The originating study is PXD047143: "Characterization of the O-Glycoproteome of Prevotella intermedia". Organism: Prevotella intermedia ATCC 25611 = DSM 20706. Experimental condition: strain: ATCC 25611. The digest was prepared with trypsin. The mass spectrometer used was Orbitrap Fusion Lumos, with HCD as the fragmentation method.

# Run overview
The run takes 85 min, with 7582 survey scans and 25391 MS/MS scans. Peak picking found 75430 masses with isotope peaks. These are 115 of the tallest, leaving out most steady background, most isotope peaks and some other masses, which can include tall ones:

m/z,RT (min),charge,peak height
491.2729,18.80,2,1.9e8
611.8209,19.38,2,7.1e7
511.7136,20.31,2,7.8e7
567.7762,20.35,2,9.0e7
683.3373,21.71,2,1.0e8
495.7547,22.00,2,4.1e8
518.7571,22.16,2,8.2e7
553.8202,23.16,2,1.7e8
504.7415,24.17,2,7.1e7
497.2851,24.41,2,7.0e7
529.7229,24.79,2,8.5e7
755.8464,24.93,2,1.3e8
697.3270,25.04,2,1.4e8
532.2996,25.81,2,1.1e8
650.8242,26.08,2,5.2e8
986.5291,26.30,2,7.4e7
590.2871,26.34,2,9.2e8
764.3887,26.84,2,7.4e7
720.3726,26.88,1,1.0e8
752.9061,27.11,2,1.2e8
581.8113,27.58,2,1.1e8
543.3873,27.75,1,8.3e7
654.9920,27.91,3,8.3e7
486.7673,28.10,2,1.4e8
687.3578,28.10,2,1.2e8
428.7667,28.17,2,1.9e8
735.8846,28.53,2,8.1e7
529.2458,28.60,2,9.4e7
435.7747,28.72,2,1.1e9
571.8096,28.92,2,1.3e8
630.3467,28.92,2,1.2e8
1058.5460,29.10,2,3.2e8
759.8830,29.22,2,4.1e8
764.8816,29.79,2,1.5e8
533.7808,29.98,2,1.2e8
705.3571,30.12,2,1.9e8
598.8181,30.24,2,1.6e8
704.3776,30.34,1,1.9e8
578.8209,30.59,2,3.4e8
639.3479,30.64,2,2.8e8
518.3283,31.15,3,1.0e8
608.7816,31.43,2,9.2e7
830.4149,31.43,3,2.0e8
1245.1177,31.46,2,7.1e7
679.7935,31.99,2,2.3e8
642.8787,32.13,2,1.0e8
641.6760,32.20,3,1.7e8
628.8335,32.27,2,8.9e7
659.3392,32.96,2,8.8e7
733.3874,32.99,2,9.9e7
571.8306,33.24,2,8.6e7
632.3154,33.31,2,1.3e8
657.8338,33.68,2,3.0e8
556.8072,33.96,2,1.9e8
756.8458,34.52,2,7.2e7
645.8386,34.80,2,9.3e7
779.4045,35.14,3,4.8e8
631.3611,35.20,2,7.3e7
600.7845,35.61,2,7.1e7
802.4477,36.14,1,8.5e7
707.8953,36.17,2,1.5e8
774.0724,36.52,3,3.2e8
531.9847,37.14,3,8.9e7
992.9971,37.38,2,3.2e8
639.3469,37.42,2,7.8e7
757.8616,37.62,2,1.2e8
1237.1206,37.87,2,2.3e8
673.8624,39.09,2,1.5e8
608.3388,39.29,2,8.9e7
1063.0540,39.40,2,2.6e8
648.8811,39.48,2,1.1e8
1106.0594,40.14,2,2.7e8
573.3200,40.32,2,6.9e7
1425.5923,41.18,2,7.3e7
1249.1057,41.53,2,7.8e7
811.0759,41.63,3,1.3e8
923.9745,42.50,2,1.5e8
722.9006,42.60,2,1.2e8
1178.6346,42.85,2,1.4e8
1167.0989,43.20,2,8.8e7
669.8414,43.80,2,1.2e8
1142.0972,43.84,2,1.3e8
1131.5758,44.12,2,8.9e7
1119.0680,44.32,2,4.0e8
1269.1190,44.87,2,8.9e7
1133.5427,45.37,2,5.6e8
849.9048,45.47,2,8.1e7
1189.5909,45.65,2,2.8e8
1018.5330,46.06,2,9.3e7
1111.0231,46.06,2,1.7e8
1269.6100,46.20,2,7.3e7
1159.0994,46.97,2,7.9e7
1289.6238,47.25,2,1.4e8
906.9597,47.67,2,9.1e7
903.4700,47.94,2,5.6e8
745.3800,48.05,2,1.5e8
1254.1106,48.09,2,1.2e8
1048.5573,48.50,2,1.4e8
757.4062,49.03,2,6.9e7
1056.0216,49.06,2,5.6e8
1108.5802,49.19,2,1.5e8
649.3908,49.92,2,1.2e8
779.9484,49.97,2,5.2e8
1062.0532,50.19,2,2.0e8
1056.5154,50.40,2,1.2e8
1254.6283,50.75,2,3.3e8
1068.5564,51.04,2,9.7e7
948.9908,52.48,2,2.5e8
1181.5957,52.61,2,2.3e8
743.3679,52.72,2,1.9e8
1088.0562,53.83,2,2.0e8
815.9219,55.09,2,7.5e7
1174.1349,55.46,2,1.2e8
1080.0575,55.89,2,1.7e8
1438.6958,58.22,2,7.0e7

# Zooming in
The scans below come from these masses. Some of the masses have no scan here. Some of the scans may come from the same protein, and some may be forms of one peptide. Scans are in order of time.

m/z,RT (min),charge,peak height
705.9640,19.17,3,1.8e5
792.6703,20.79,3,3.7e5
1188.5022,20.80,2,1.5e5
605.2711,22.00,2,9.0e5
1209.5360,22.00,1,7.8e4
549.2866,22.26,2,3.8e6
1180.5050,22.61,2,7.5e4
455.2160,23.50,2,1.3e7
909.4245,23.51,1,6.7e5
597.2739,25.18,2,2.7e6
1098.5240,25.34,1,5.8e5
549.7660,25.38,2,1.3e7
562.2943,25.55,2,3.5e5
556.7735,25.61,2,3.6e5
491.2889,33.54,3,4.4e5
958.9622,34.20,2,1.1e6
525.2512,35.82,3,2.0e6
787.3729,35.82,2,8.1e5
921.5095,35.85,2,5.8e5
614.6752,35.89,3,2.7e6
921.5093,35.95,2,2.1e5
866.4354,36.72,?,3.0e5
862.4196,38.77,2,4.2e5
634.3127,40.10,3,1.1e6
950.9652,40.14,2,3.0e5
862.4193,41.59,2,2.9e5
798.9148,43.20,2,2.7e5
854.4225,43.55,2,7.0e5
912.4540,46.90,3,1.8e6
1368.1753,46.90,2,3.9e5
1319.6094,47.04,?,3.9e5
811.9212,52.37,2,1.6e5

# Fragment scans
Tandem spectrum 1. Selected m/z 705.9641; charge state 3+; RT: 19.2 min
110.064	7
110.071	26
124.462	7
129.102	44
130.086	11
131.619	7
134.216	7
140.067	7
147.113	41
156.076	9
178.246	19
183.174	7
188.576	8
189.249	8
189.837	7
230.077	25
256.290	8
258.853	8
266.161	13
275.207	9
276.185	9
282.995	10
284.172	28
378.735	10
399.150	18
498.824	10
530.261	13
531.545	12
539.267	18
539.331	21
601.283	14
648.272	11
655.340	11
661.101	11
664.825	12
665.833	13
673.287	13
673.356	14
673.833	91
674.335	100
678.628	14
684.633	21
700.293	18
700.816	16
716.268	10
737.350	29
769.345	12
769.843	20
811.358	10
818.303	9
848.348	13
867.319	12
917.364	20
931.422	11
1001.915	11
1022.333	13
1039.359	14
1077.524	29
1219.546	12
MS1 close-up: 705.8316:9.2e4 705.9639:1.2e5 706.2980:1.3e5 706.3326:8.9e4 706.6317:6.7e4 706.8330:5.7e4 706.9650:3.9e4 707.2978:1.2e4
Ion assignments: 147.113 y1; 284.172 y2; 539.331 y5; 1077.524 y10; 539.267 y10^2; 700.816 y12^2; 769.345 y13^2; 230.077 b2; 716.268 b6; 1039.359 b8; 867.319 b15^2; 129.102 y1-18; 130.086 y1-17; 266.161 y2-18; 530.261 y10-18^2; 1219.546 y11-18; 1022.333 b8-17; 684.633 p-64^3; 700.293 p-17^3; 110.071 H immonium; 769.843 y13^2+i
Best hit: NDTTM[Oxidation]HYC[Carbamidomethyl]PGC[Carbamidomethyl]SHGVVHK (prob. 0.90)
Protein: 2-oxoglutarate oxidoreductase (CTI18_08800, A0A246ETB7)

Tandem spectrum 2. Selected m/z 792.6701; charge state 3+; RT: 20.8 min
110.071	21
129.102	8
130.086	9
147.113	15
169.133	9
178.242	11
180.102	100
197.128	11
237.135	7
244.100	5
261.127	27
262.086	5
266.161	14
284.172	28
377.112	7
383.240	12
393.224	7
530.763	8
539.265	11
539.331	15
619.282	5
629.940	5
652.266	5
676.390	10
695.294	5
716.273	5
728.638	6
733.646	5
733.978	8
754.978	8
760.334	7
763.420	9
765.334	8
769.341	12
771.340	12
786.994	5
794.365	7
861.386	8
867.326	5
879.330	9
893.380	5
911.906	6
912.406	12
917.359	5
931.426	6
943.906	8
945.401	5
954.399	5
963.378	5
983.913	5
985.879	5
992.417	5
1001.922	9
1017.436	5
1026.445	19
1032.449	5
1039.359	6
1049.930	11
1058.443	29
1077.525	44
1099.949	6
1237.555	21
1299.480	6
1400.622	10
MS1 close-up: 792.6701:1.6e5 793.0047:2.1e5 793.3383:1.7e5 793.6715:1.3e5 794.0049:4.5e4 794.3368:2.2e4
Relative to scan 1, the neutral mass is about 260.12 Da heavier. The peaks in common include that scan's y1, y2, y5, y10, y10^2 and y13^2. Moved by the same mass: scan 1's b8 to 1299.480 (b10 here).
Ion assignments: 147.113 y1; 284.172 y2; 383.240 y3; 539.331 y5; 676.390 y6; 763.420 y7; 1077.525 y10; 539.265 y10^2; 1237.555 y11; 619.282 y11^2; 1400.622 y12; 769.341 y13^2; 893.380 y15^2; 943.906 y16^2; 1058.443 y18^2; 754.978 y19^3; 261.127 b2; 1299.480 b10; 129.102 y1-18; 130.086 y1-17; 266.161 y2-18; 760.334 y13-18^2; 861.386 y15-64^2; 911.906 y16-64^2; 992.417 y17-18^2; 1026.445 y18-64^2; 1049.930 y18-17^2; 197.128 b2-64; 771.340 p-64^3; 786.994 p-17^3; 237.135 internal VH; 262.086 internal M[Oxidation]N; 377.112 internal M[Oxidation]ND; 393.224 internal HGVV; 110.071 H immonium; 912.406 y16-64^2+i
Best hit: LM[Oxidation]NDTTM[Oxidation]HYC[Carbamidomethyl]PGC[Carbamidomethyl]SHGVVHK (prob. 0.99)
Protein: 2-oxoglutarate oxidoreductase (CTI18_08800, A0A246ETB7)

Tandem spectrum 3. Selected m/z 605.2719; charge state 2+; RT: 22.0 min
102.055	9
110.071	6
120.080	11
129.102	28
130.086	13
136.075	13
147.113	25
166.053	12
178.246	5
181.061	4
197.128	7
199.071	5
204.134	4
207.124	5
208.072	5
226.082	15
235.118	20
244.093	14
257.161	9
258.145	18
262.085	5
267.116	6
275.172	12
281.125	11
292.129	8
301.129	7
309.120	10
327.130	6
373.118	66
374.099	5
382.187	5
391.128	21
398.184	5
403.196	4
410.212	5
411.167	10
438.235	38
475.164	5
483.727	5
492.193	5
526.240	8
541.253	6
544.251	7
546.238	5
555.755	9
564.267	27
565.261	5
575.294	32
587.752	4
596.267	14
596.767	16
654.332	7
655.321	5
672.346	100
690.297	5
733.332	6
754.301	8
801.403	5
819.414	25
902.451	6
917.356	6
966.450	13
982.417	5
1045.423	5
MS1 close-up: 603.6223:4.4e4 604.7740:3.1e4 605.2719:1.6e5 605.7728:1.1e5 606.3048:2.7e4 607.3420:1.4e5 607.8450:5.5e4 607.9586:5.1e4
Ion assignments: 147.113 y1; 275.172 y2; 438.235 y3; 575.294 y4; 672.346 y5; 819.414 y6; 410.212 y6^2; 966.450 y7; 483.727 y7^2; 244.093 b2; 391.128 b3; 129.102 y1-18; 130.086 y1-17; 257.161 y2-18; 258.145 y2-17; 655.321 y5-17; 902.451 y7-64; 226.082 b2-18; 327.130 b3-64; 373.118 b3-18; 374.099 b3-17; 754.301 b6-18; 917.356 b7-18; 1045.423 b8-18; 102.055 a1; 596.267 p-18^2; 207.124 internal PH-28; 235.118 internal PH; 262.085 internal NM[Oxidation]; 292.129 internal YQ; 301.129 internal HY; 382.187 internal FPH; 398.184 internal PHY; 526.240 internal PHYQ; 110.071 H immonium; 120.080 F immonium; 136.075 Y immonium; 596.767 p-18^2+i
Best hit: ENM[Oxidation]FPHYQK (prob. 0.99)
Protein: 2-oxoglutarate oxidoreductase (CTI18_08800, A0A246ETB7)

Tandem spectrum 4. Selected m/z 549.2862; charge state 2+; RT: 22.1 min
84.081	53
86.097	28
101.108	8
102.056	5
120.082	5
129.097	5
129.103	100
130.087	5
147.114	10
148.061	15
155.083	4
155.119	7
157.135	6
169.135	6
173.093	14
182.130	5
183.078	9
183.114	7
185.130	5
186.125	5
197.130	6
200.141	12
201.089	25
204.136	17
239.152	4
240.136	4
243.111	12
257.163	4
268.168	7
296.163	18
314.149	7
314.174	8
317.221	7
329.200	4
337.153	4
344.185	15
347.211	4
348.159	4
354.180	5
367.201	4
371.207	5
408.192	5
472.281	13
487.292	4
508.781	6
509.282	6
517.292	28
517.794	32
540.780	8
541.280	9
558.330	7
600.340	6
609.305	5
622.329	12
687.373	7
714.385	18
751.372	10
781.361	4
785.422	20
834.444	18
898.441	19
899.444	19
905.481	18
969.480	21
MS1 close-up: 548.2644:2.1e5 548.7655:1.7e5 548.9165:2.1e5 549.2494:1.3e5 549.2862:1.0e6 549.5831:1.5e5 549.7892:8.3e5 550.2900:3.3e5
Ion assignments: 147.114 y1; 204.136 y2; 317.221 y3; 622.329 y6; 751.372 y7; 898.441 y8; 969.480 y9; 200.141 b2; 347.211 b3; 781.361 b7; 129.103 y1-18; 130.087 y1-17; 186.125 y2-18; 487.292 y5-64; 558.330 y6-64; 687.373 y7-64; 834.444 y8-64; 905.481 y9-64; 182.130 b2-18; 183.114 b2-17; 329.200 b3-18; 101.108 a1; 517.292 p-64^2; 540.780 p-17^2; 348.159 internal AFE; 84.081 K-17 immonium; 86.097 L/I immonium; 102.056 E immonium; 120.082 F immonium; 517.794 p-64^2+i; 541.280 p-17^2+i; 899.444 y8+i
Best hit: KAFEASM[Oxidation]LGK (prob. 0.99)
Protein: 2-oxoglutarate oxidoreductase (CTI18_08800, A0A246ETB7)

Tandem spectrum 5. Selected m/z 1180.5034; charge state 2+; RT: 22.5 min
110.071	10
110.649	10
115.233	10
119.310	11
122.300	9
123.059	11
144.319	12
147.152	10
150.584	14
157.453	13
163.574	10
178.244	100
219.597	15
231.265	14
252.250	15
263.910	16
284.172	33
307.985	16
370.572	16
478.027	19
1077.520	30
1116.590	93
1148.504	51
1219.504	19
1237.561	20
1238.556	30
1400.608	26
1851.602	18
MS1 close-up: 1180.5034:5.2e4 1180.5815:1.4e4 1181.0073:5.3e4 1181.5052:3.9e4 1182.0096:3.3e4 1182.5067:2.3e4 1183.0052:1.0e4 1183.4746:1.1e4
Ion assignments: 284.172 y2; 1077.520 y10; 1237.561 y11; 1400.608 y12; 1148.504 p-64^2; 110.071 H immonium; 1238.556 y11+i
Best hit: LMNDTTM[Oxidation]HYC[Carbamidomethyl]PGC[Carbamidomethyl]SHGVVHK (prob. 0.30); or LM[Oxidation]NDTTMHYC[Carbamidomethyl]PGC[Carbamidomethyl]SHGVVHK (prob. 0.25)
The fragments leave the site open.
Protein: 2-oxoglutarate oxidoreductase (CTI18_08800, A0A246ETB7), if the peptide is right

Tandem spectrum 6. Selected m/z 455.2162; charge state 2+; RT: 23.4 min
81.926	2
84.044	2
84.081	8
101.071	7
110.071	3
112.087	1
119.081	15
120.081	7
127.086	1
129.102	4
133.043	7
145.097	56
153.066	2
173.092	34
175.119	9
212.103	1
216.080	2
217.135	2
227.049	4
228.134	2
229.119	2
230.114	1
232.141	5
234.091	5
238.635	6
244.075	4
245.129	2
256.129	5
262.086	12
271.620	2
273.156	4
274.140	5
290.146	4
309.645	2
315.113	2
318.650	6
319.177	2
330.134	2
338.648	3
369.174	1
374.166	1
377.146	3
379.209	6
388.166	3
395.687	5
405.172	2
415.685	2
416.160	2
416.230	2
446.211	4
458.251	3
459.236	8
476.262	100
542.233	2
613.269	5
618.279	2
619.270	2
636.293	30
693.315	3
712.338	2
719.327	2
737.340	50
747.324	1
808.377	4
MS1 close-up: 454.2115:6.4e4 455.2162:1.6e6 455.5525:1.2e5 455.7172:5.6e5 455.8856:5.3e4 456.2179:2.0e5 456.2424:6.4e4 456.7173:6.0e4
Ion assignments: 175.119 y1; 232.141 y2; 379.209 y3; 476.262 y4; 238.635 y4^2; 636.293 y5; 318.650 y5^2; 737.340 y6; 369.174 y6^2; 808.377 y7; 173.092 b2; 274.140 b3; 458.251 y4-18; 459.236 y4-17; 619.270 y5-17; 719.327 y6-18; 395.687 y7-18^2; 256.129 b3-18; 416.160 b4-18; 145.097 a2; 446.211 p-18^2; 217.135 internal PF-28; 234.091 internal TC[Carbamidomethyl]-28; 244.075 internal TC[Carbamidomethyl]-18; 245.129 internal PF; 262.086 internal TC[Carbamidomethyl]; 112.087 R-17 immonium; 120.081 F immonium; 133.043 C(cam) immonium
Best hit: TATC[Carbamidomethyl]PFGR (prob. 0.99)
Protein: 2-oxoglutarate oxidoreductase (CTI18_08800, A0A246ETB7)

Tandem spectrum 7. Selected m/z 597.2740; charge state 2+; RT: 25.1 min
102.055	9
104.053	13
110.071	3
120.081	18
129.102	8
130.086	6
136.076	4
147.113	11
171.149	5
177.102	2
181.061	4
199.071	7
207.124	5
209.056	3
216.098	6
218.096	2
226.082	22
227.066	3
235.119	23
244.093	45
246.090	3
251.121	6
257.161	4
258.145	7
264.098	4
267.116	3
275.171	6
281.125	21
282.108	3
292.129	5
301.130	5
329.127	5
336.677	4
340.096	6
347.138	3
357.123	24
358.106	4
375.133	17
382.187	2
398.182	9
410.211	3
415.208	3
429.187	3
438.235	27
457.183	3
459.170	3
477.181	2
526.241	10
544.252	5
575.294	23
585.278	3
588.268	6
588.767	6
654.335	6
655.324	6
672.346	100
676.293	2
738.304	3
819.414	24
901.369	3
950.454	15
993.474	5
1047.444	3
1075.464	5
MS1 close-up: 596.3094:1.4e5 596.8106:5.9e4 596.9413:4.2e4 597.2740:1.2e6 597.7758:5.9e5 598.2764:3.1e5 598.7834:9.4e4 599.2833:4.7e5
Relative to scan 3, this peptide measures about 16.00 Da lighter. Shared peaks include that scan's b2, y1, y2, y3, y4, y5, y6 and y6^2. Moved by the same mass: that scan's b3 to 375.133, y7 to 950.454.
Ion assignments: 147.113 y1; 275.171 y2; 438.235 y3; 575.294 y4; 672.346 y5; 336.677 y5^2; 819.414 y6; 410.211 y6^2; 950.454 y7; 244.093 b2; 375.133 b3; 1047.444 b8; 129.102 y1-18; 130.086 y1-17; 257.161 y2-18; 258.145 y2-17; 655.324 y5-17; 226.082 b2-18; 227.066 b2-17; 357.123 b3-18; 358.106 b3-17; 738.304 b6-18; 901.369 b7-18; 102.055 a1; 216.098 a2; 347.138 a3; 588.268 p-18^2; 207.124 internal PH-28; 218.096 internal NM-28; 235.119 internal PH; 246.090 internal NM; 292.129 internal YQ; 301.130 internal HY; 382.187 internal FPH; 398.182 internal PHY; 429.187 internal HYQ; 526.241 internal PHYQ; 104.053 M immonium; 110.071 H immonium; 120.081 F immonium; 136.076 Y immonium; 588.767 p-18^2+i
Best hit: ENMFPHYQK (prob. 0.99)
Protein: 2-oxoglutarate oxidoreductase (CTI18_08800, A0A246ETB7)

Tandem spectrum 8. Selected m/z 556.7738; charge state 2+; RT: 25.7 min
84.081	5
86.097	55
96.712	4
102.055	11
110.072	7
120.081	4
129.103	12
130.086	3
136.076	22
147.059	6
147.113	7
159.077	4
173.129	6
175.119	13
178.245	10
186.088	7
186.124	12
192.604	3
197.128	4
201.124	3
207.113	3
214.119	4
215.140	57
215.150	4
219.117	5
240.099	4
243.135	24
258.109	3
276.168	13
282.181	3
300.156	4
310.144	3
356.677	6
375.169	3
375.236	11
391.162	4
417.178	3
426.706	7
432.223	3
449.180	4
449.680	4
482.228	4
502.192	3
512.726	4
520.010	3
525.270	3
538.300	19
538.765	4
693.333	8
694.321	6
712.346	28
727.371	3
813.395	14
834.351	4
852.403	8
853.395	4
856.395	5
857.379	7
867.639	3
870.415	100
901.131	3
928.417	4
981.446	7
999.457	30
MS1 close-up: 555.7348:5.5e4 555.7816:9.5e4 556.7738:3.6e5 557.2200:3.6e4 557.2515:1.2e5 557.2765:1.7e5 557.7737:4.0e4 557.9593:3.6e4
Ion assignments: 175.119 y1; 276.168 y2; 375.236 y3; 538.300 y4; 712.346 y5; 356.677 y5^2; 813.395 y6; 870.415 y7; 999.457 y8; 243.135 b2; 300.156 b3; 852.403 y7-18; 853.395 y7-17; 426.706 y7-18^2; 981.446 y8-18; 215.140 a2; 159.077 internal GT; 173.129 internal VT-28; 201.124 internal VT; 86.097 L/I immonium; 102.055 E immonium; 136.076 Y immonium
Best hit: LEGTC[Propionamide]YVTR (prob. 0.90)
Protein: 2-oxoglutarate oxidoreductase (CTI18_08800, A0A246ETB7)

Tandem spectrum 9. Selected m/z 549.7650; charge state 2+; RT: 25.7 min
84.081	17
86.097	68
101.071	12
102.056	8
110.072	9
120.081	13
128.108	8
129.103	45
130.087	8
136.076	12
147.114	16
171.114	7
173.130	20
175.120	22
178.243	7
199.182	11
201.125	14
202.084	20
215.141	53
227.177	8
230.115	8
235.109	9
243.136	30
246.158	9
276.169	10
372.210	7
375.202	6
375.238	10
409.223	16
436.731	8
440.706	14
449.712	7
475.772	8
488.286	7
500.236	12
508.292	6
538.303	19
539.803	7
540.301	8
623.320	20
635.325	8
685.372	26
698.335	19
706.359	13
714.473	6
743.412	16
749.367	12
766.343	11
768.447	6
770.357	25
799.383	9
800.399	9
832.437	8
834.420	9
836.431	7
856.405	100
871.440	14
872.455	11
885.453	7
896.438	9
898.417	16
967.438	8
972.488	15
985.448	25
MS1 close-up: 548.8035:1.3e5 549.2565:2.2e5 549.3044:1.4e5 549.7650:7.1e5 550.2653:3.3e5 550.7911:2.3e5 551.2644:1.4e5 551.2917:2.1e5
Relative to scan 8, this peptide measures about 14.02 Da lighter. The peaks in common include that scan's b2, y1, y2, y3 and y4. Moved by the same mass: scan 8's y5 to 698.335, y6 to 799.383, y7 to 856.405, y8 to 985.448.
Ion assignments: 175.120 y1; 276.169 y2; 375.238 y3; 538.303 y4; 698.335 y5; 799.383 y6; 856.405 y7; 985.448 y8; 243.136 b2; 967.438 y8-18; 215.141 a2; 86.097 L/I immonium; 102.056 E immonium; 136.076 Y immonium
Best hit: LEGTC[Carbamidomethyl]YVTR (prob. 0.99)
Protein: 2-oxoglutarate oxidoreductase (CTI18_08800, A0A246ETB7)

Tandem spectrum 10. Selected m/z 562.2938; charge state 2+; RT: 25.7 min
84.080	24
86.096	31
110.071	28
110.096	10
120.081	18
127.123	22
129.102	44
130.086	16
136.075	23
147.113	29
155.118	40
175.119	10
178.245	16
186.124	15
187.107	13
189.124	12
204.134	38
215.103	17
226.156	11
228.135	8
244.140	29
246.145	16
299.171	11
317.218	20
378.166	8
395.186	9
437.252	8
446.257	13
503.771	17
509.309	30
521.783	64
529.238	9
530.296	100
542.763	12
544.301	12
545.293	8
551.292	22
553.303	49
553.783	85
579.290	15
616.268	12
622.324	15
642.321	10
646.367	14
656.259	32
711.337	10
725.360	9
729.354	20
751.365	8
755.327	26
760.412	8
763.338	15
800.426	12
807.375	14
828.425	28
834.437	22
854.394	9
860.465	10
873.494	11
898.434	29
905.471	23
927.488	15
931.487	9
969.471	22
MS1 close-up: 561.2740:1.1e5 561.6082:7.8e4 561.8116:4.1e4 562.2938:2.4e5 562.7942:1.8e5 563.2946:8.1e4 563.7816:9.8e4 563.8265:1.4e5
Against scan 4, this peptide measures about 26.02 Da heavier. Shared peaks include that scan's y1, y2, y3, y6, y7, y8 and y9. Shifted by that mass: scan 4's b2 to 226.156, b7 to 807.375.
Ion assignments: 147.113 y1; 204.134 y2; 317.218 y3; 622.324 y6; 751.365 y7; 898.434 y8; 969.471 y9; 155.118 b1; 226.156 b2; 807.375 b7; 129.102 y1-18; 130.086 y1-17; 186.124 y2-18; 187.107 y2-17; 834.437 y8-64; 905.471 y9-64; 642.321 b6-18; 395.186 b7-18^2; 127.123 a1; 530.296 p-64^2; 553.783 p-17^2; 84.080 K-17 immonium; 86.096 L/I immonium; 120.081 F immonium
Best hit: [Delta:H(2)C(2)]-KAFEASM[Oxidation]LGK (prob. 0.90)
Protein: 2-oxoglutarate oxidoreductase (CTI18_08800, A0A246ETB7)

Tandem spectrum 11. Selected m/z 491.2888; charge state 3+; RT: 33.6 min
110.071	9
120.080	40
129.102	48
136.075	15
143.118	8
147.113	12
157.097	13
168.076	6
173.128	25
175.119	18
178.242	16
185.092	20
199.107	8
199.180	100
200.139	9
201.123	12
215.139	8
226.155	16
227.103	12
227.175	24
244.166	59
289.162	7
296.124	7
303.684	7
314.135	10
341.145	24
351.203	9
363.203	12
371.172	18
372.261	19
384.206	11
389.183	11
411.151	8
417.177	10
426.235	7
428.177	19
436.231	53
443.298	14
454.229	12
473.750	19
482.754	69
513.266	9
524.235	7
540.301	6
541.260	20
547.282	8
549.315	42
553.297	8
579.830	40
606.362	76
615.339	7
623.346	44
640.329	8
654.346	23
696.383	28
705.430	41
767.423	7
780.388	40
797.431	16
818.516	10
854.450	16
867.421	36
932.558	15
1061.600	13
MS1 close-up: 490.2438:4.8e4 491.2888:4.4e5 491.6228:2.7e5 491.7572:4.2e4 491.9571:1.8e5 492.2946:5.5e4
Ion assignments: 147.113 y1; 244.166 y2; 372.261 y3; 443.298 y4; 606.362 y5; 303.684 y5^2; 705.430 y6; 818.516 y7; 932.558 y8; 1061.600 y9; 579.830 y10^2; 623.346 y11^2; 227.175 b2; 540.301 b5; 654.346 b6; 767.423 b7; 129.102 y1-18; 226.155 y2-18; 199.180 a2; 296.124 internal SPE-18; 314.135 internal SPE; 341.145 internal PEN; 363.203 internal YAK; 428.177 internal SPEN; 454.229 internal PENL; 553.297 internal PENLV; 136.075 Y immonium
Best hit: IISPENLVYAKPK (prob. 0.99)
Protein: 2-oxoglutarate oxidoreductase (CTI18_08800, A0A246ETB7)

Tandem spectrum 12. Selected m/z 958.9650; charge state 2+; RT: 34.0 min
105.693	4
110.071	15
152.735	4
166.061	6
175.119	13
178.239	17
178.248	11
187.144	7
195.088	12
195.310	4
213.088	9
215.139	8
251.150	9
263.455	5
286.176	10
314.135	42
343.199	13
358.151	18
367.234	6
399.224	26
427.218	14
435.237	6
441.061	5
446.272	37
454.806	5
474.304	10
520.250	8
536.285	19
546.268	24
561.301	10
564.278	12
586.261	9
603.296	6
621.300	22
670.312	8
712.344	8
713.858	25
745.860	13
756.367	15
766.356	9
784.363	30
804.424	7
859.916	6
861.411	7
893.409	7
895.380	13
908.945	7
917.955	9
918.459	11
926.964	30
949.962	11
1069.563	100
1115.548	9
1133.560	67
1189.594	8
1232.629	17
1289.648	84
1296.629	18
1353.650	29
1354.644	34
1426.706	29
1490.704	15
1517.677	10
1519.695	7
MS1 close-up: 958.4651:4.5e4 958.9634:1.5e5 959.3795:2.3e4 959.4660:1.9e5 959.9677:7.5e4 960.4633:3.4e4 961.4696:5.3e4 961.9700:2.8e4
Ion assignments: 175.119 y1; 446.272 y4; 561.301 y5; 1133.560 y10; 1296.629 y11; 1353.650 y12; 1490.704 y13; 745.860 y13^2; 859.916 y15^2; 314.135 b3; 427.218 b4; 564.278 b5; 621.300 b6; 784.363 b7; 1069.563 y10-64; 1115.548 y10-18; 1232.629 y11-64; 1289.648 y12-64; 1426.706 y13-64; 713.858 y13-64^2; 546.268 b5-18; 603.296 b6-18; 766.356 b7-18; 670.312 b12-17^2; 399.224 a4; 536.285 a5; 756.367 a7; 926.964 p-64^2; 949.962 p-18^2; 358.151 internal HGY; 520.250 internal PDIHG; 110.071 H immonium; 1354.644 y12+i
Best hit: TPDIHGYPLNM[Oxidation]TDLASR (prob. 0.99)
Protein: 2-oxoglutarate oxidoreductase (CTI18_08800, A0A246ETB7)

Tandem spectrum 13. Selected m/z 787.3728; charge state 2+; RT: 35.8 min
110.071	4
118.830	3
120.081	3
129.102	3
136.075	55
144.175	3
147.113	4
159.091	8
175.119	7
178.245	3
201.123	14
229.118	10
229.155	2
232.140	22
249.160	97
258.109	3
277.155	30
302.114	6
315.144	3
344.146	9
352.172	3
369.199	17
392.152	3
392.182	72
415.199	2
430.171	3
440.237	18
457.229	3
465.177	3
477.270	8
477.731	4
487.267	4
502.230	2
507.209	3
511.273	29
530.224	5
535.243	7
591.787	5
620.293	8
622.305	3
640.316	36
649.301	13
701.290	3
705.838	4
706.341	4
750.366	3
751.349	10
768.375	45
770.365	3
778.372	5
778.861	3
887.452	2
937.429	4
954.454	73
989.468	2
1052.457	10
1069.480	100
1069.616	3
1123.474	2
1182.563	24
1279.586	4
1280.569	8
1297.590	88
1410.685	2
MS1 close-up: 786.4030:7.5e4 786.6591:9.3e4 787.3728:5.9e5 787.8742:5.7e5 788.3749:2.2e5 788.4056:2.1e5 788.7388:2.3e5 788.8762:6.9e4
Ion assignments: 175.119 y1; 232.140 y2; 369.199 y3; 440.237 y4; 511.273 y5; 640.316 y6; 768.375 y7; 954.454 y8; 477.731 y8^2; 1069.480 y9; 535.243 y9^2; 1182.563 y10; 591.787 y10^2; 1297.590 y11; 649.301 y11^2; 1410.685 y12; 705.838 y12^2; 277.155 b2; 392.182 b3; 620.293 b5; 352.172 y3-17; 622.305 y6-18; 750.366 y7-18; 751.349 y7-17; 937.429 y8-17; 1052.457 y9-17; 1279.586 y11-18; 1280.569 y11-17; 249.160 a2; 778.372 p-18^2; 778.861 p-17^2; 201.123 internal ID-28; 229.118 internal ID; 258.109 internal QE; 302.114 internal DW; 315.144 internal WQ; 344.146 internal DID; 415.199 internal IDW; 430.171 internal DWQ; 457.229 internal IDID; 530.224 internal DIDW; 110.071 H immonium; 136.075 Y immonium; 159.091 W immonium; 706.341 y12^2+i
Best hit: YIDIDWQEAAHGR (prob. 0.99)
Protein: 2-oxoglutarate oxidoreductase (CTI18_08800, A0A246ETB7)

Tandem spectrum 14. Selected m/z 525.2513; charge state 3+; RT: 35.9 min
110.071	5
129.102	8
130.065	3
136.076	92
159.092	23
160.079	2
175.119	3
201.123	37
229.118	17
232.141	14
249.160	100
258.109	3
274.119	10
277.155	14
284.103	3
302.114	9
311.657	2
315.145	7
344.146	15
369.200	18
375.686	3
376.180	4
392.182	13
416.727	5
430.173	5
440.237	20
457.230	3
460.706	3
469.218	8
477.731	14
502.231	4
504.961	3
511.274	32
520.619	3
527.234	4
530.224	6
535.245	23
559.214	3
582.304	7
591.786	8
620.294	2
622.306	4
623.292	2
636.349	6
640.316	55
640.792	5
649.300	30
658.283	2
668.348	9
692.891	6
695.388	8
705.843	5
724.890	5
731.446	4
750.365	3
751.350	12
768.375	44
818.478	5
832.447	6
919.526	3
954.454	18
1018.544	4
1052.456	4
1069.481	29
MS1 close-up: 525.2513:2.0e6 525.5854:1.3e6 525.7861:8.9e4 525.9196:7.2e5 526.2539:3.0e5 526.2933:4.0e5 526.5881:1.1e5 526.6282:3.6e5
The same neutral mass as scan 13, at another charge and at about the same time. Shared peaks include scan 13's y7, y8, y8^2, y9, y9^2, y10^2, y11^2 and y12^2.
Ion assignments: 175.119 y1; 232.141 y2; 369.200 y3; 440.237 y4; 511.274 y5; 640.316 y6; 768.375 y7; 954.454 y8; 477.731 y8^2; 1069.481 y9; 535.245 y9^2; 591.786 y10^2; 649.300 y11^2; 705.843 y12^2; 277.155 b2; 392.182 b3; 620.294 b5; 622.306 y6-18; 623.292 y6-17; 311.657 y6-18^2; 750.365 y7-18; 751.350 y7-17; 375.686 y7-18^2; 376.180 y7-17^2; 469.218 y8-17^2; 1052.456 y9-17; 640.792 y11-17^2; 249.160 a2; 201.123 internal ID-28; 229.118 internal ID; 258.109 internal QE; 274.119 internal DW-28; 302.114 internal DW; 315.145 internal WQ; 344.146 internal DID; 430.173 internal DWQ; 457.230 internal IDID; 530.224 internal DIDW; 559.214 internal DWQE; 110.071 H immonium; 136.076 Y immonium; 159.092 W immonium
Best hit: YIDIDWQEAAHGR (prob. 0.99)
Protein: 2-oxoglutarate oxidoreductase (CTI18_08800, A0A246ETB7)

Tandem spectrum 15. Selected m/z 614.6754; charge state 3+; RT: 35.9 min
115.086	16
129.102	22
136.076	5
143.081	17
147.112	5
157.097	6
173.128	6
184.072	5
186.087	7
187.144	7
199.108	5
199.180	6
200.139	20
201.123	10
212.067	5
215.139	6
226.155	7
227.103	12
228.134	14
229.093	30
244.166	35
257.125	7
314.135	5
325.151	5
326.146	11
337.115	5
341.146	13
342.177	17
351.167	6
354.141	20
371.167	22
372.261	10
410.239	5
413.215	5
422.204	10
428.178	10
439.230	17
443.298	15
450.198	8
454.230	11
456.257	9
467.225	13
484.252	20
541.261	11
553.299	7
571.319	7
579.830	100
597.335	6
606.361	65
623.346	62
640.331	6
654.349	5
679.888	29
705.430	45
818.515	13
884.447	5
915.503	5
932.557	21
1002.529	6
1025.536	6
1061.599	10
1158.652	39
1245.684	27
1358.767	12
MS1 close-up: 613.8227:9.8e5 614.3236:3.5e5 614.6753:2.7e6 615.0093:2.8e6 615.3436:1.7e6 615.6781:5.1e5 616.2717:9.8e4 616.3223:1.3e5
Against scan 11, the neutral mass is about 370.16 Da heavier. Shared peaks include that scan's y4, y5, y6, y7, y8, y9, y10^2 and y11^2. Shifted by that mass: that scan's b2 to 597.335 (b6 here).
Ion assignments: 147.112 y1; 244.166 y2; 372.261 y3; 443.298 y4; 606.361 y5; 705.430 y6; 818.515 y7; 932.557 y8; 1061.599 y9; 1158.652 y10; 579.830 y10^2; 1245.684 y11; 623.346 y11^2; 1358.767 y12; 679.888 y12^2; 143.081 b2; 257.125 b3; 371.167 b4; 484.252 b5; 597.335 b6; 129.102 y1-18; 226.155 y2-18; 571.319 y10-17^2; 354.141 b4-17; 467.225 b5-17; 115.086 a2; 456.257 a5; 173.128 internal IS-28; 186.087 internal AN; 199.108 internal PE-28; 200.139 internal AK; 201.123 internal IS; 227.103 internal PE; 228.134 internal NI; 229.093 internal NN; 314.135 internal SPE; 341.146 internal PEN; 342.177 internal NNI; 413.215 internal ANNI; 428.178 internal SPEN; 454.230 internal PENL; 553.299 internal PENLV; 136.076 Y immonium
Best hit: AANNIISPENLVYAKPK (prob. 0.99)
Protein: 2-oxoglutarate oxidoreductase (CTI18_08800, A0A246ETB7)

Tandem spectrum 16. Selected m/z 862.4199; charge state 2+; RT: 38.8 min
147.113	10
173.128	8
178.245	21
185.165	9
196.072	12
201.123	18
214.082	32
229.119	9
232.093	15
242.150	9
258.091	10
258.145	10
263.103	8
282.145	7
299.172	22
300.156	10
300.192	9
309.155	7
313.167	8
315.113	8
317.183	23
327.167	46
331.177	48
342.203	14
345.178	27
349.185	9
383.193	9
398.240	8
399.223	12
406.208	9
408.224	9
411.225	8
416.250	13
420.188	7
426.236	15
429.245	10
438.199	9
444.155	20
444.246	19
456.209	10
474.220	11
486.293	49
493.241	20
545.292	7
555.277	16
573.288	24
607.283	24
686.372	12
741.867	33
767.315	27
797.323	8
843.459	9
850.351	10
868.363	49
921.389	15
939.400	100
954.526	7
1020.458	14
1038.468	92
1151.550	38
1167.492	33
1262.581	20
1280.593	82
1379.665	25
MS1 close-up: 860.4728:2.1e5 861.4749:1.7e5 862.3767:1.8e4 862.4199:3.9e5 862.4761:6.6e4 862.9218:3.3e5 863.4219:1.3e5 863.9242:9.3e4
Ion assignments: 147.113 y1; 349.185 y2; 406.208 y3; 493.241 y4; 607.283 y5; 767.315 y6; 868.363 y7; 939.400 y8; 1038.468 y9; 1151.550 y10; 1280.593 y11; 1379.665 y12; 232.093 b3; 345.178 b4; 444.246 b5; 573.288 b6; 686.372 b7; 331.177 y2-18; 850.351 y7-18; 921.389 y8-18; 1020.458 y9-18; 1262.581 y11-18; 214.082 b3-18; 327.167 b4-18; 426.236 b5-18; 555.277 b6-18; 317.183 a4; 416.250 a5; 545.292 a6; 173.128 internal SL-28; 201.123 internal SL; 229.119 internal VE; 300.192 internal SLV; 342.203 internal LVE
Best hit: GSSLVEIVATC[Carbamidomethyl]NSGW[Oxidation]K (prob. 0.90)
Protein: 2-oxoglutarate oxidoreductase (CTI18_08800, A0A246ETB7)

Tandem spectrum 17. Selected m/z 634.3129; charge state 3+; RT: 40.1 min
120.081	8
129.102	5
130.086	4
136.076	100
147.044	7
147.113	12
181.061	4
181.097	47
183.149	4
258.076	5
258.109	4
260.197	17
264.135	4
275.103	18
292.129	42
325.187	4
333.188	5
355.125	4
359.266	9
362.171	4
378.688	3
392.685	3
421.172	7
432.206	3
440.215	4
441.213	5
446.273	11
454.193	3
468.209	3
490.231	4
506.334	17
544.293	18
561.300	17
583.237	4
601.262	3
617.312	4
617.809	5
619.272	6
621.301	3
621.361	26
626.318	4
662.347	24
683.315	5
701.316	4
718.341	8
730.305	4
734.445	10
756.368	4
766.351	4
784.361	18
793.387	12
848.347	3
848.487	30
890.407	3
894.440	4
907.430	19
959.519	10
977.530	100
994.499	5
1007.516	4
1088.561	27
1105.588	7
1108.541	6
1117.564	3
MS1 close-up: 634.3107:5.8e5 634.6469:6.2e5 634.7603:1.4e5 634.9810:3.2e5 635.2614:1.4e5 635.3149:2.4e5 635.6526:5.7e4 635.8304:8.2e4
Compared with scan 12, this peptide measures about 16.00 Da lighter. The peaks in common include that scan's b6, b7, y4 and y5. Moved by the same mass: scan 12's y10 to 1117.564.
Ion assignments: 333.188 y3; 446.273 y4; 561.300 y5; 662.347 y6; 793.387 y7; 907.430 y8; 1117.564 y10; 621.301 b6; 784.361 b7; 392.685 b7^2; 441.213 b8^2; 994.499 b9; 1108.541 b10; 890.407 y8-17; 181.097 b2-18; 766.351 b7-18; 432.206 b8-18^2; 756.368 a7; 325.187 internal PLN; 683.315 internal PDIHGY; 136.076 Y immonium
Best hit: TPDIHGYPLNMTDLASR (prob. 0.99)
Protein: 2-oxoglutarate oxidoreductase (CTI18_08800, A0A246ETB7)
Looks chimeric with: YQENIDFVLK (2+), giving 147.113 y1; 260.197 y2; 292.129 b2; 359.266 y3; 421.172 b3; 506.334 y4; 621.361 y5; 734.445 y6; 848.487 y7; 977.530 y8; 1105.588 y9

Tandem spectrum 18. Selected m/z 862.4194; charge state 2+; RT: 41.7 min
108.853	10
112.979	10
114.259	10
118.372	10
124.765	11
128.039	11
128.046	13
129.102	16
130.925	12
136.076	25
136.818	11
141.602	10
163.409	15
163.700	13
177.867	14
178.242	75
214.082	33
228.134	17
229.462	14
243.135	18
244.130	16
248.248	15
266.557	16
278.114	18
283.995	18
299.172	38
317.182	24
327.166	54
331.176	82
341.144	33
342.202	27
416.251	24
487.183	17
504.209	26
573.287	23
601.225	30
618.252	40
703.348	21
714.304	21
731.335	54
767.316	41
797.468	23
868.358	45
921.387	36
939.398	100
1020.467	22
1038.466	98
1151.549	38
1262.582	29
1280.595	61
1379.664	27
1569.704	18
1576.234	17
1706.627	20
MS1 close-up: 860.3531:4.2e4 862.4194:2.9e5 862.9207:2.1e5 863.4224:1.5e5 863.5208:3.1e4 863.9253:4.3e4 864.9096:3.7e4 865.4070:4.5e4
Ion assignments: 767.316 y6; 868.358 y7; 939.398 y8; 1038.466 y9; 1151.549 y10; 1280.595 y11; 1379.664 y12; 573.287 b6; 129.102 y1-18; 331.176 y2-18; 921.387 y8-18; 1020.467 y9-18; 1262.582 y11-18; 214.082 b3-18; 327.166 b4-18; 342.202 internal LVE
Best hit: GSSLVEIVATC[Carbamidomethyl]NSGW[Oxidation]K (prob. 0.40)
Protein: 2-oxoglutarate oxidoreductase (CTI18_08800, A0A246ETB7), if the peptide is right

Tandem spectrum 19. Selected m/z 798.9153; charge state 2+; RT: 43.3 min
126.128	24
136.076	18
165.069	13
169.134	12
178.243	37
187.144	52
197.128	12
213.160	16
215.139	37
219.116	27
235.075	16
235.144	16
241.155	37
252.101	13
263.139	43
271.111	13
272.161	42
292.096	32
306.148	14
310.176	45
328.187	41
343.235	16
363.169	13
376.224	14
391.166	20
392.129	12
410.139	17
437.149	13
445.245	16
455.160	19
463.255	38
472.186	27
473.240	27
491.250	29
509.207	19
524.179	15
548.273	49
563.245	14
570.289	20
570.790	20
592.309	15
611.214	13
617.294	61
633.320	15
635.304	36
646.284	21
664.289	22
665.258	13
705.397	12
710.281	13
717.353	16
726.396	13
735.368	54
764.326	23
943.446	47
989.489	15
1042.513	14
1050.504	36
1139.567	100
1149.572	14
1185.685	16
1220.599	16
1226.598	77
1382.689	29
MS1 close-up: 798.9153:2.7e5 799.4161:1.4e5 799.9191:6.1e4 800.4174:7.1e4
Ion assignments: 726.396 y6; 943.446 y8; 1042.513 y9; 1139.567 y10; 570.289 y10^2; 1226.598 y11; 1382.689 y13; 215.139 b2; 272.161 b3; 197.128 b2-18; 187.144 a2; 136.076 Y immonium; 570.790 y10^2+i
Best hit: TIGVSPVGC[Carbamidomethyl]AVFAYR (prob. 0.99)
Protein: 2-oxoglutarate oxidoreductase (CTI18_08800, A0A246ETB7)

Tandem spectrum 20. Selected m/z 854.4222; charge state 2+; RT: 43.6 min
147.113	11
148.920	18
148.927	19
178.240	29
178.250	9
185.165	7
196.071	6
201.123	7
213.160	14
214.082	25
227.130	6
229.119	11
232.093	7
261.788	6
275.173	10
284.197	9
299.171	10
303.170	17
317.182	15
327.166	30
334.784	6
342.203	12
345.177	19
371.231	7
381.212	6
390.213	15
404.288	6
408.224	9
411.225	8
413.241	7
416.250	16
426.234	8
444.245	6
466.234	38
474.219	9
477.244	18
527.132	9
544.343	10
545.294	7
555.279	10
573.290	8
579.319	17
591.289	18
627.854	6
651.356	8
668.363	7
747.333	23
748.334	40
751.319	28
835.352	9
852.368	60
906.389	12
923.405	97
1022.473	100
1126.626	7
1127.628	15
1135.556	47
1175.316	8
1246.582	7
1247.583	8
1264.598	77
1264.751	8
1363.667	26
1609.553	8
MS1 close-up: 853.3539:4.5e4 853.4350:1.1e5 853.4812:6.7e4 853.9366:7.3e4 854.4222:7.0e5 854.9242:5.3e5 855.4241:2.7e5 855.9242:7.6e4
Against scan 16, this peptide measures about 16.00 Da lighter. Recurring here: scan 16's b3, b4, b5, b6 and y1. Moved by the same mass: that scan's y3 to 390.213, y4 to 477.244, y5 to 591.289, y6 to 751.319, y7 to 852.368.
Ion assignments: 147.113 y1; 390.213 y3; 477.244 y4; 591.289 y5; 751.319 y6; 852.368 y7; 923.405 y8; 1022.473 y9; 1135.556 y10; 1264.598 y11; 1363.667 y12; 232.093 b3; 345.177 b4; 444.245 b5; 573.290 b6; 1246.582 y11-18; 1247.583 y11-17; 214.082 b3-18; 327.166 b4-18; 426.234 b5-18; 555.279 b6-18; 668.363 b7-18; 317.182 a4; 416.250 a5; 545.294 a6; 185.165 internal LV-28; 201.123 internal SL; 213.160 internal LV; 229.119 internal VE; 284.197 internal IVA; 342.203 internal LVE; 413.241 internal EIVA
Best hit: GSSLVEIVATC[Carbamidomethyl]NSGWK (prob. 0.99)
Protein: 2-oxoglutarate oxidoreductase (CTI18_08800, A0A246ETB7)

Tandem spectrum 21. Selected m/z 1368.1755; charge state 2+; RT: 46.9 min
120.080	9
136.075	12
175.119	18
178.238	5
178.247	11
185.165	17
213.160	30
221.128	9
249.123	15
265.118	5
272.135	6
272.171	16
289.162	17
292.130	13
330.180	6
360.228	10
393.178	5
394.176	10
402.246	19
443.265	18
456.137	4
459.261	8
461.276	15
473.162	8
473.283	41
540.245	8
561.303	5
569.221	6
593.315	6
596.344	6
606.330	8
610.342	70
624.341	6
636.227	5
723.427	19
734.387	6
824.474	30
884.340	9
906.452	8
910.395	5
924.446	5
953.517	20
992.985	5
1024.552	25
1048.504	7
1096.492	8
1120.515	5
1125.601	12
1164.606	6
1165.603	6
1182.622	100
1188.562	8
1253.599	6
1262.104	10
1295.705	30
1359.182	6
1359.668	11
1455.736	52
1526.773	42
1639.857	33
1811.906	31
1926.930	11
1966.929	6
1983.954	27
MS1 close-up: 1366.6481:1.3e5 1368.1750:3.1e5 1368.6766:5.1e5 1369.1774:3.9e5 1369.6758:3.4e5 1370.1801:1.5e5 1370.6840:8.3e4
Ion assignments: 175.119 y1; 289.162 y2; 402.246 y3; 473.283 y4; 610.342 y5; 723.427 y6; 824.474 y7; 953.517 y8; 1024.552 y9; 1125.601 y10; 1182.622 y11; 1295.705 y12; 1455.736 y13; 1526.773 y14; 1639.857 y15; 1811.906 y17; 906.452 y17^2; 1926.930 y18; 1983.954 y19; 1188.562 y22^2; 1262.104 y23^2; 213.160 b2; 360.228 b3; 461.276 b4; 624.341 b5; 924.446 b8; 1096.492 b10; 272.135 y2-17; 593.315 y5-17; 1164.606 y11-18; 1165.603 y11-17; 1966.929 y19-17; 443.265 b4-18; 606.330 b5-18; 734.387 b6-18; 185.165 a2; 596.344 a5; 1359.182 p-18^2; 1359.668 p-17^2; 221.128 internal FT-28; 249.123 internal FT; 265.118 internal TY; 292.130 internal YQ; 393.178 internal TYQ; 540.245 internal FTYQ; 120.080 F immonium; 136.075 Y immonium
Best hit: LVFTYQGDGDLAC[Carbamidomethyl]IGTAETIHALNR (prob. 0.99)
Protein: 2-oxoglutarate oxidoreductase (CTI18_08800, A0A246ETB7)

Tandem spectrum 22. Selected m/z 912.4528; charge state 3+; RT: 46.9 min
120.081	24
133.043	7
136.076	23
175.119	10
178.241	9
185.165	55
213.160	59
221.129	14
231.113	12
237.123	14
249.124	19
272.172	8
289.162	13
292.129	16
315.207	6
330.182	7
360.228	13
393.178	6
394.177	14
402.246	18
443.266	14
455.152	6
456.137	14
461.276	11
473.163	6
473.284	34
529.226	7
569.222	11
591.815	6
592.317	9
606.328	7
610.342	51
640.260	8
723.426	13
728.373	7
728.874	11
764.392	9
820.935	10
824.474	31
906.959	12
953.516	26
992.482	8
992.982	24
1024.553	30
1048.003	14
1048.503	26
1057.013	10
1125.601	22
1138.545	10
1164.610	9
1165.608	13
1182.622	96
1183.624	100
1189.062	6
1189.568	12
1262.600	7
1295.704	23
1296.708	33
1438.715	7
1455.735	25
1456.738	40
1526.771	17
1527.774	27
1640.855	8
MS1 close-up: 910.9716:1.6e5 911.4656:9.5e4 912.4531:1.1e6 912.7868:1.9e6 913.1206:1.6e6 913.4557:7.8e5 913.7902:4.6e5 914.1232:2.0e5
The same neutral mass as scan 21, at another charge and at about the same time. The peaks in common include that scan's y7, y8, y9, y10, y11, y12, y13 and y14.
Ion assignments: 175.119 y1; 289.162 y2; 402.246 y3; 473.284 y4; 610.342 y5; 723.426 y6; 824.474 y7; 953.516 y8; 1024.553 y9; 1125.601 y10; 1182.622 y11; 591.815 y11^2; 1295.704 y12; 1455.735 y13; 728.373 y13^2; 1526.771 y14; 992.482 y19^2; 213.160 b2; 360.228 b3; 461.276 b4; 1164.610 y11-18; 1438.715 y13-17; 1048.003 y20-17^2; 443.266 b4-18; 606.328 b5-18; 1262.600 b12-18; 185.165 a2; 221.129 internal FT-28; 231.113 internal FT-18; 249.124 internal FT; 292.129 internal YQ; 393.178 internal TYQ; 120.081 F immonium; 133.043 C(cam) immonium; 136.076 Y immonium; 728.874 y13^2+i; 1048.503 y20-17^2+i; 1165.608 y11-18+i; 1183.624 y11+i; 1296.708 y12+i; 1456.738 y13+i; 1527.774 y14+i
Best hit: LVFTYQGDGDLAC[Carbamidomethyl]IGTAETIHALNR (prob. 0.99)
Protein: 2-oxoglutarate oxidoreductase (CTI18_08800, A0A246ETB7)

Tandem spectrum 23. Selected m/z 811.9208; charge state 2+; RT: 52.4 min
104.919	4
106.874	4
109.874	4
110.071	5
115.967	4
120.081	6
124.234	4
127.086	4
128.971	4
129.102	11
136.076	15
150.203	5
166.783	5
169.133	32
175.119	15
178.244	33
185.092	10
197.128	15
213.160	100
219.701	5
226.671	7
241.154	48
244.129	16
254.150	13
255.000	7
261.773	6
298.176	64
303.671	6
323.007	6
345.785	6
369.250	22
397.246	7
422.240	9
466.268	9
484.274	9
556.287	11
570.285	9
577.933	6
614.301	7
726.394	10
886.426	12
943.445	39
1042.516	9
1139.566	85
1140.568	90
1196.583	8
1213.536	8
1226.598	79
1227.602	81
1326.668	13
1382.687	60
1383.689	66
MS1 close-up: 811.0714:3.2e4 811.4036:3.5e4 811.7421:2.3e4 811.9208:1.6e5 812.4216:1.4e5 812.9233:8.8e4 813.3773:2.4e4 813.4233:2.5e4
Ion assignments: 175.119 y1; 556.287 y4; 726.394 y6; 886.426 y7; 943.445 y8; 1042.516 y9; 1139.566 y10; 570.285 y10^2; 1226.598 y11; 1382.687 y13; 241.154 b2; 298.176 b3; 397.246 b4; 484.274 b5; 466.268 b5-18; 213.160 a2; 369.250 a4; 169.133 internal PV-28; 185.092 internal SP; 197.128 internal PV; 244.129 internal GVS; 254.150 internal PVG; 120.081 F immonium; 136.076 Y immonium; 1140.568 y10+i; 1227.602 y11+i; 1383.689 y13+i
Best hit: [Delta:H(2)C(2)]-TIGVSPVGC[Carbamidomethyl]AVFAYR (prob. 0.50)
Protein: 2-oxoglutarate oxidoreductase (CTI18_08800, A0A246ETB7), if the peptide is right

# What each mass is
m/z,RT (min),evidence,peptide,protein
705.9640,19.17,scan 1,NDTTM[Oxidation]HYC[Carbamidomethyl]PGC[Carbamidomethyl]SHGVVHK,2-oxoglutarate oxidoreductase (A0A246ETB7)
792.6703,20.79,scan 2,LM[Oxidation]NDTTM[Oxidation]HYC[Carbamidomethyl]PGC[Carbamidomethyl]SHGVVHK,2-oxoglutarate oxidoreductase (A0A246ETB7)
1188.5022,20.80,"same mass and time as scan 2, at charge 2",LM[Oxidation]NDTTM[Oxidation]HYC[Carbamidomethyl]PGC[Carbamidomethyl]SHGVVHK,2-oxoglutarate oxidoreductase (A0A246ETB7)
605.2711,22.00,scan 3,ENM[Oxidation]FPHYQK,2-oxoglutarate oxidoreductase (A0A246ETB7)
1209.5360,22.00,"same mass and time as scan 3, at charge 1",ENM[Oxidation]FPHYQK,2-oxoglutarate oxidoreductase (A0A246ETB7)
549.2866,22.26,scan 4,KAFEASM[Oxidation]LGK,2-oxoglutarate oxidoreductase (A0A246ETB7)
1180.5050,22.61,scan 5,LMNDTTM[Oxidation]HYC[Carbamidomethyl]PGC[Carbamidomethyl]SHGVVHK (only a guess),"2-oxoglutarate oxidoreductase (A0A246ETB7), if the peptide is right"
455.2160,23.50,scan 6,TATC[Carbamidomethyl]PFGR,2-oxoglutarate oxidoreductase (A0A246ETB7)
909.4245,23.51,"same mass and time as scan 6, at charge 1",TATC[Carbamidomethyl]PFGR,2-oxoglutarate oxidoreductase (A0A246ETB7)
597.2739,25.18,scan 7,ENMFPHYQK,2-oxoglutarate oxidoreductase (A0A246ETB7)
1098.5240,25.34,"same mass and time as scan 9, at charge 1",LEGTC[Carbamidomethyl]YVTR,2-oxoglutarate oxidoreductase (A0A246ETB7)
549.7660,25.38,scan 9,LEGTC[Carbamidomethyl]YVTR,2-oxoglutarate oxidoreductase (A0A246ETB7)
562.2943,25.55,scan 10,[Delta:H(2)C(2)]-KAFEASM[Oxidation]LGK,2-oxoglutarate oxidoreductase (A0A246ETB7)
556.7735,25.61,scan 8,LEGTC[Propionamide]YVTR,2-oxoglutarate oxidoreductase (A0A246ETB7)
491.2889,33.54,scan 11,IISPENLVYAKPK,2-oxoglutarate oxidoreductase (A0A246ETB7)
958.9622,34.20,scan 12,TPDIHGYPLNM[Oxidation]TDLASR,2-oxoglutarate oxidoreductase (A0A246ETB7)
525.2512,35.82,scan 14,YIDIDWQEAAHGR,2-oxoglutarate oxidoreductase (A0A246ETB7)
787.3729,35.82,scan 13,YIDIDWQEAAHGR,2-oxoglutarate oxidoreductase (A0A246ETB7)
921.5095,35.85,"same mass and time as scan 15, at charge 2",AANNIISPENLVYAKPK,2-oxoglutarate oxidoreductase (A0A246ETB7)
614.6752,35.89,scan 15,AANNIISPENLVYAKPK,2-oxoglutarate oxidoreductase (A0A246ETB7)
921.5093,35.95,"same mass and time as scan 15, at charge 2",AANNIISPENLVYAKPK,2-oxoglutarate oxidoreductase (A0A246ETB7)
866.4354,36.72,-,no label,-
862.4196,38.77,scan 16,GSSLVEIVATC[Carbamidomethyl]NSGW[Oxidation]K,2-oxoglutarate oxidoreductase (A0A246ETB7)
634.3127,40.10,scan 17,TPDIHGYPLNMTDLASR,2-oxoglutarate oxidoreductase (A0A246ETB7)
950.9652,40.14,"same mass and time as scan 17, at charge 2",TPDIHGYPLNMTDLASR,2-oxoglutarate oxidoreductase (A0A246ETB7)
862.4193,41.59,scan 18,GSSLVEIVATC[Carbamidomethyl]NSGW[Oxidation]K (only a guess),"2-oxoglutarate oxidoreductase (A0A246ETB7), if the peptide is right"
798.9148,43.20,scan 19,TIGVSPVGC[Carbamidomethyl]AVFAYR,2-oxoglutarate oxidoreductase (A0A246ETB7)
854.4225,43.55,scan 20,GSSLVEIVATC[Carbamidomethyl]NSGWK,2-oxoglutarate oxidoreductase (A0A246ETB7)
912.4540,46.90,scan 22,LVFTYQGDGDLAC[Carbamidomethyl]IGTAETIHALNR,2-oxoglutarate oxidoreductase (A0A246ETB7)
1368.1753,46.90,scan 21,LVFTYQGDGDLAC[Carbamidomethyl]IGTAETIHALNR,2-oxoglutarate oxidoreductase (A0A246ETB7)
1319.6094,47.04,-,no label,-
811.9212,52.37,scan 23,[Delta:H(2)C(2)]-TIGVSPVGC[Carbamidomethyl]AVFAYR (only a guess),"2-oxoglutarate oxidoreductase (A0A246ETB7), if the peptide is right"

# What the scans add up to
- Scans 1, 2, 3, 4, 6, 7, 8, 9, 10, 11, 12, 13, 14, 15, 16, 17, 19, 20, 21 and 22: 13 peptides of 2-oxoglutarate oxidoreductase (CTI18_08800, A0A246ETB7). These scans cover residues 2-38, 53-80, 96-120, 151-184, 202-227 and 239-247 of its 256 residues. Scans 5, 18 and 23 may belong here too.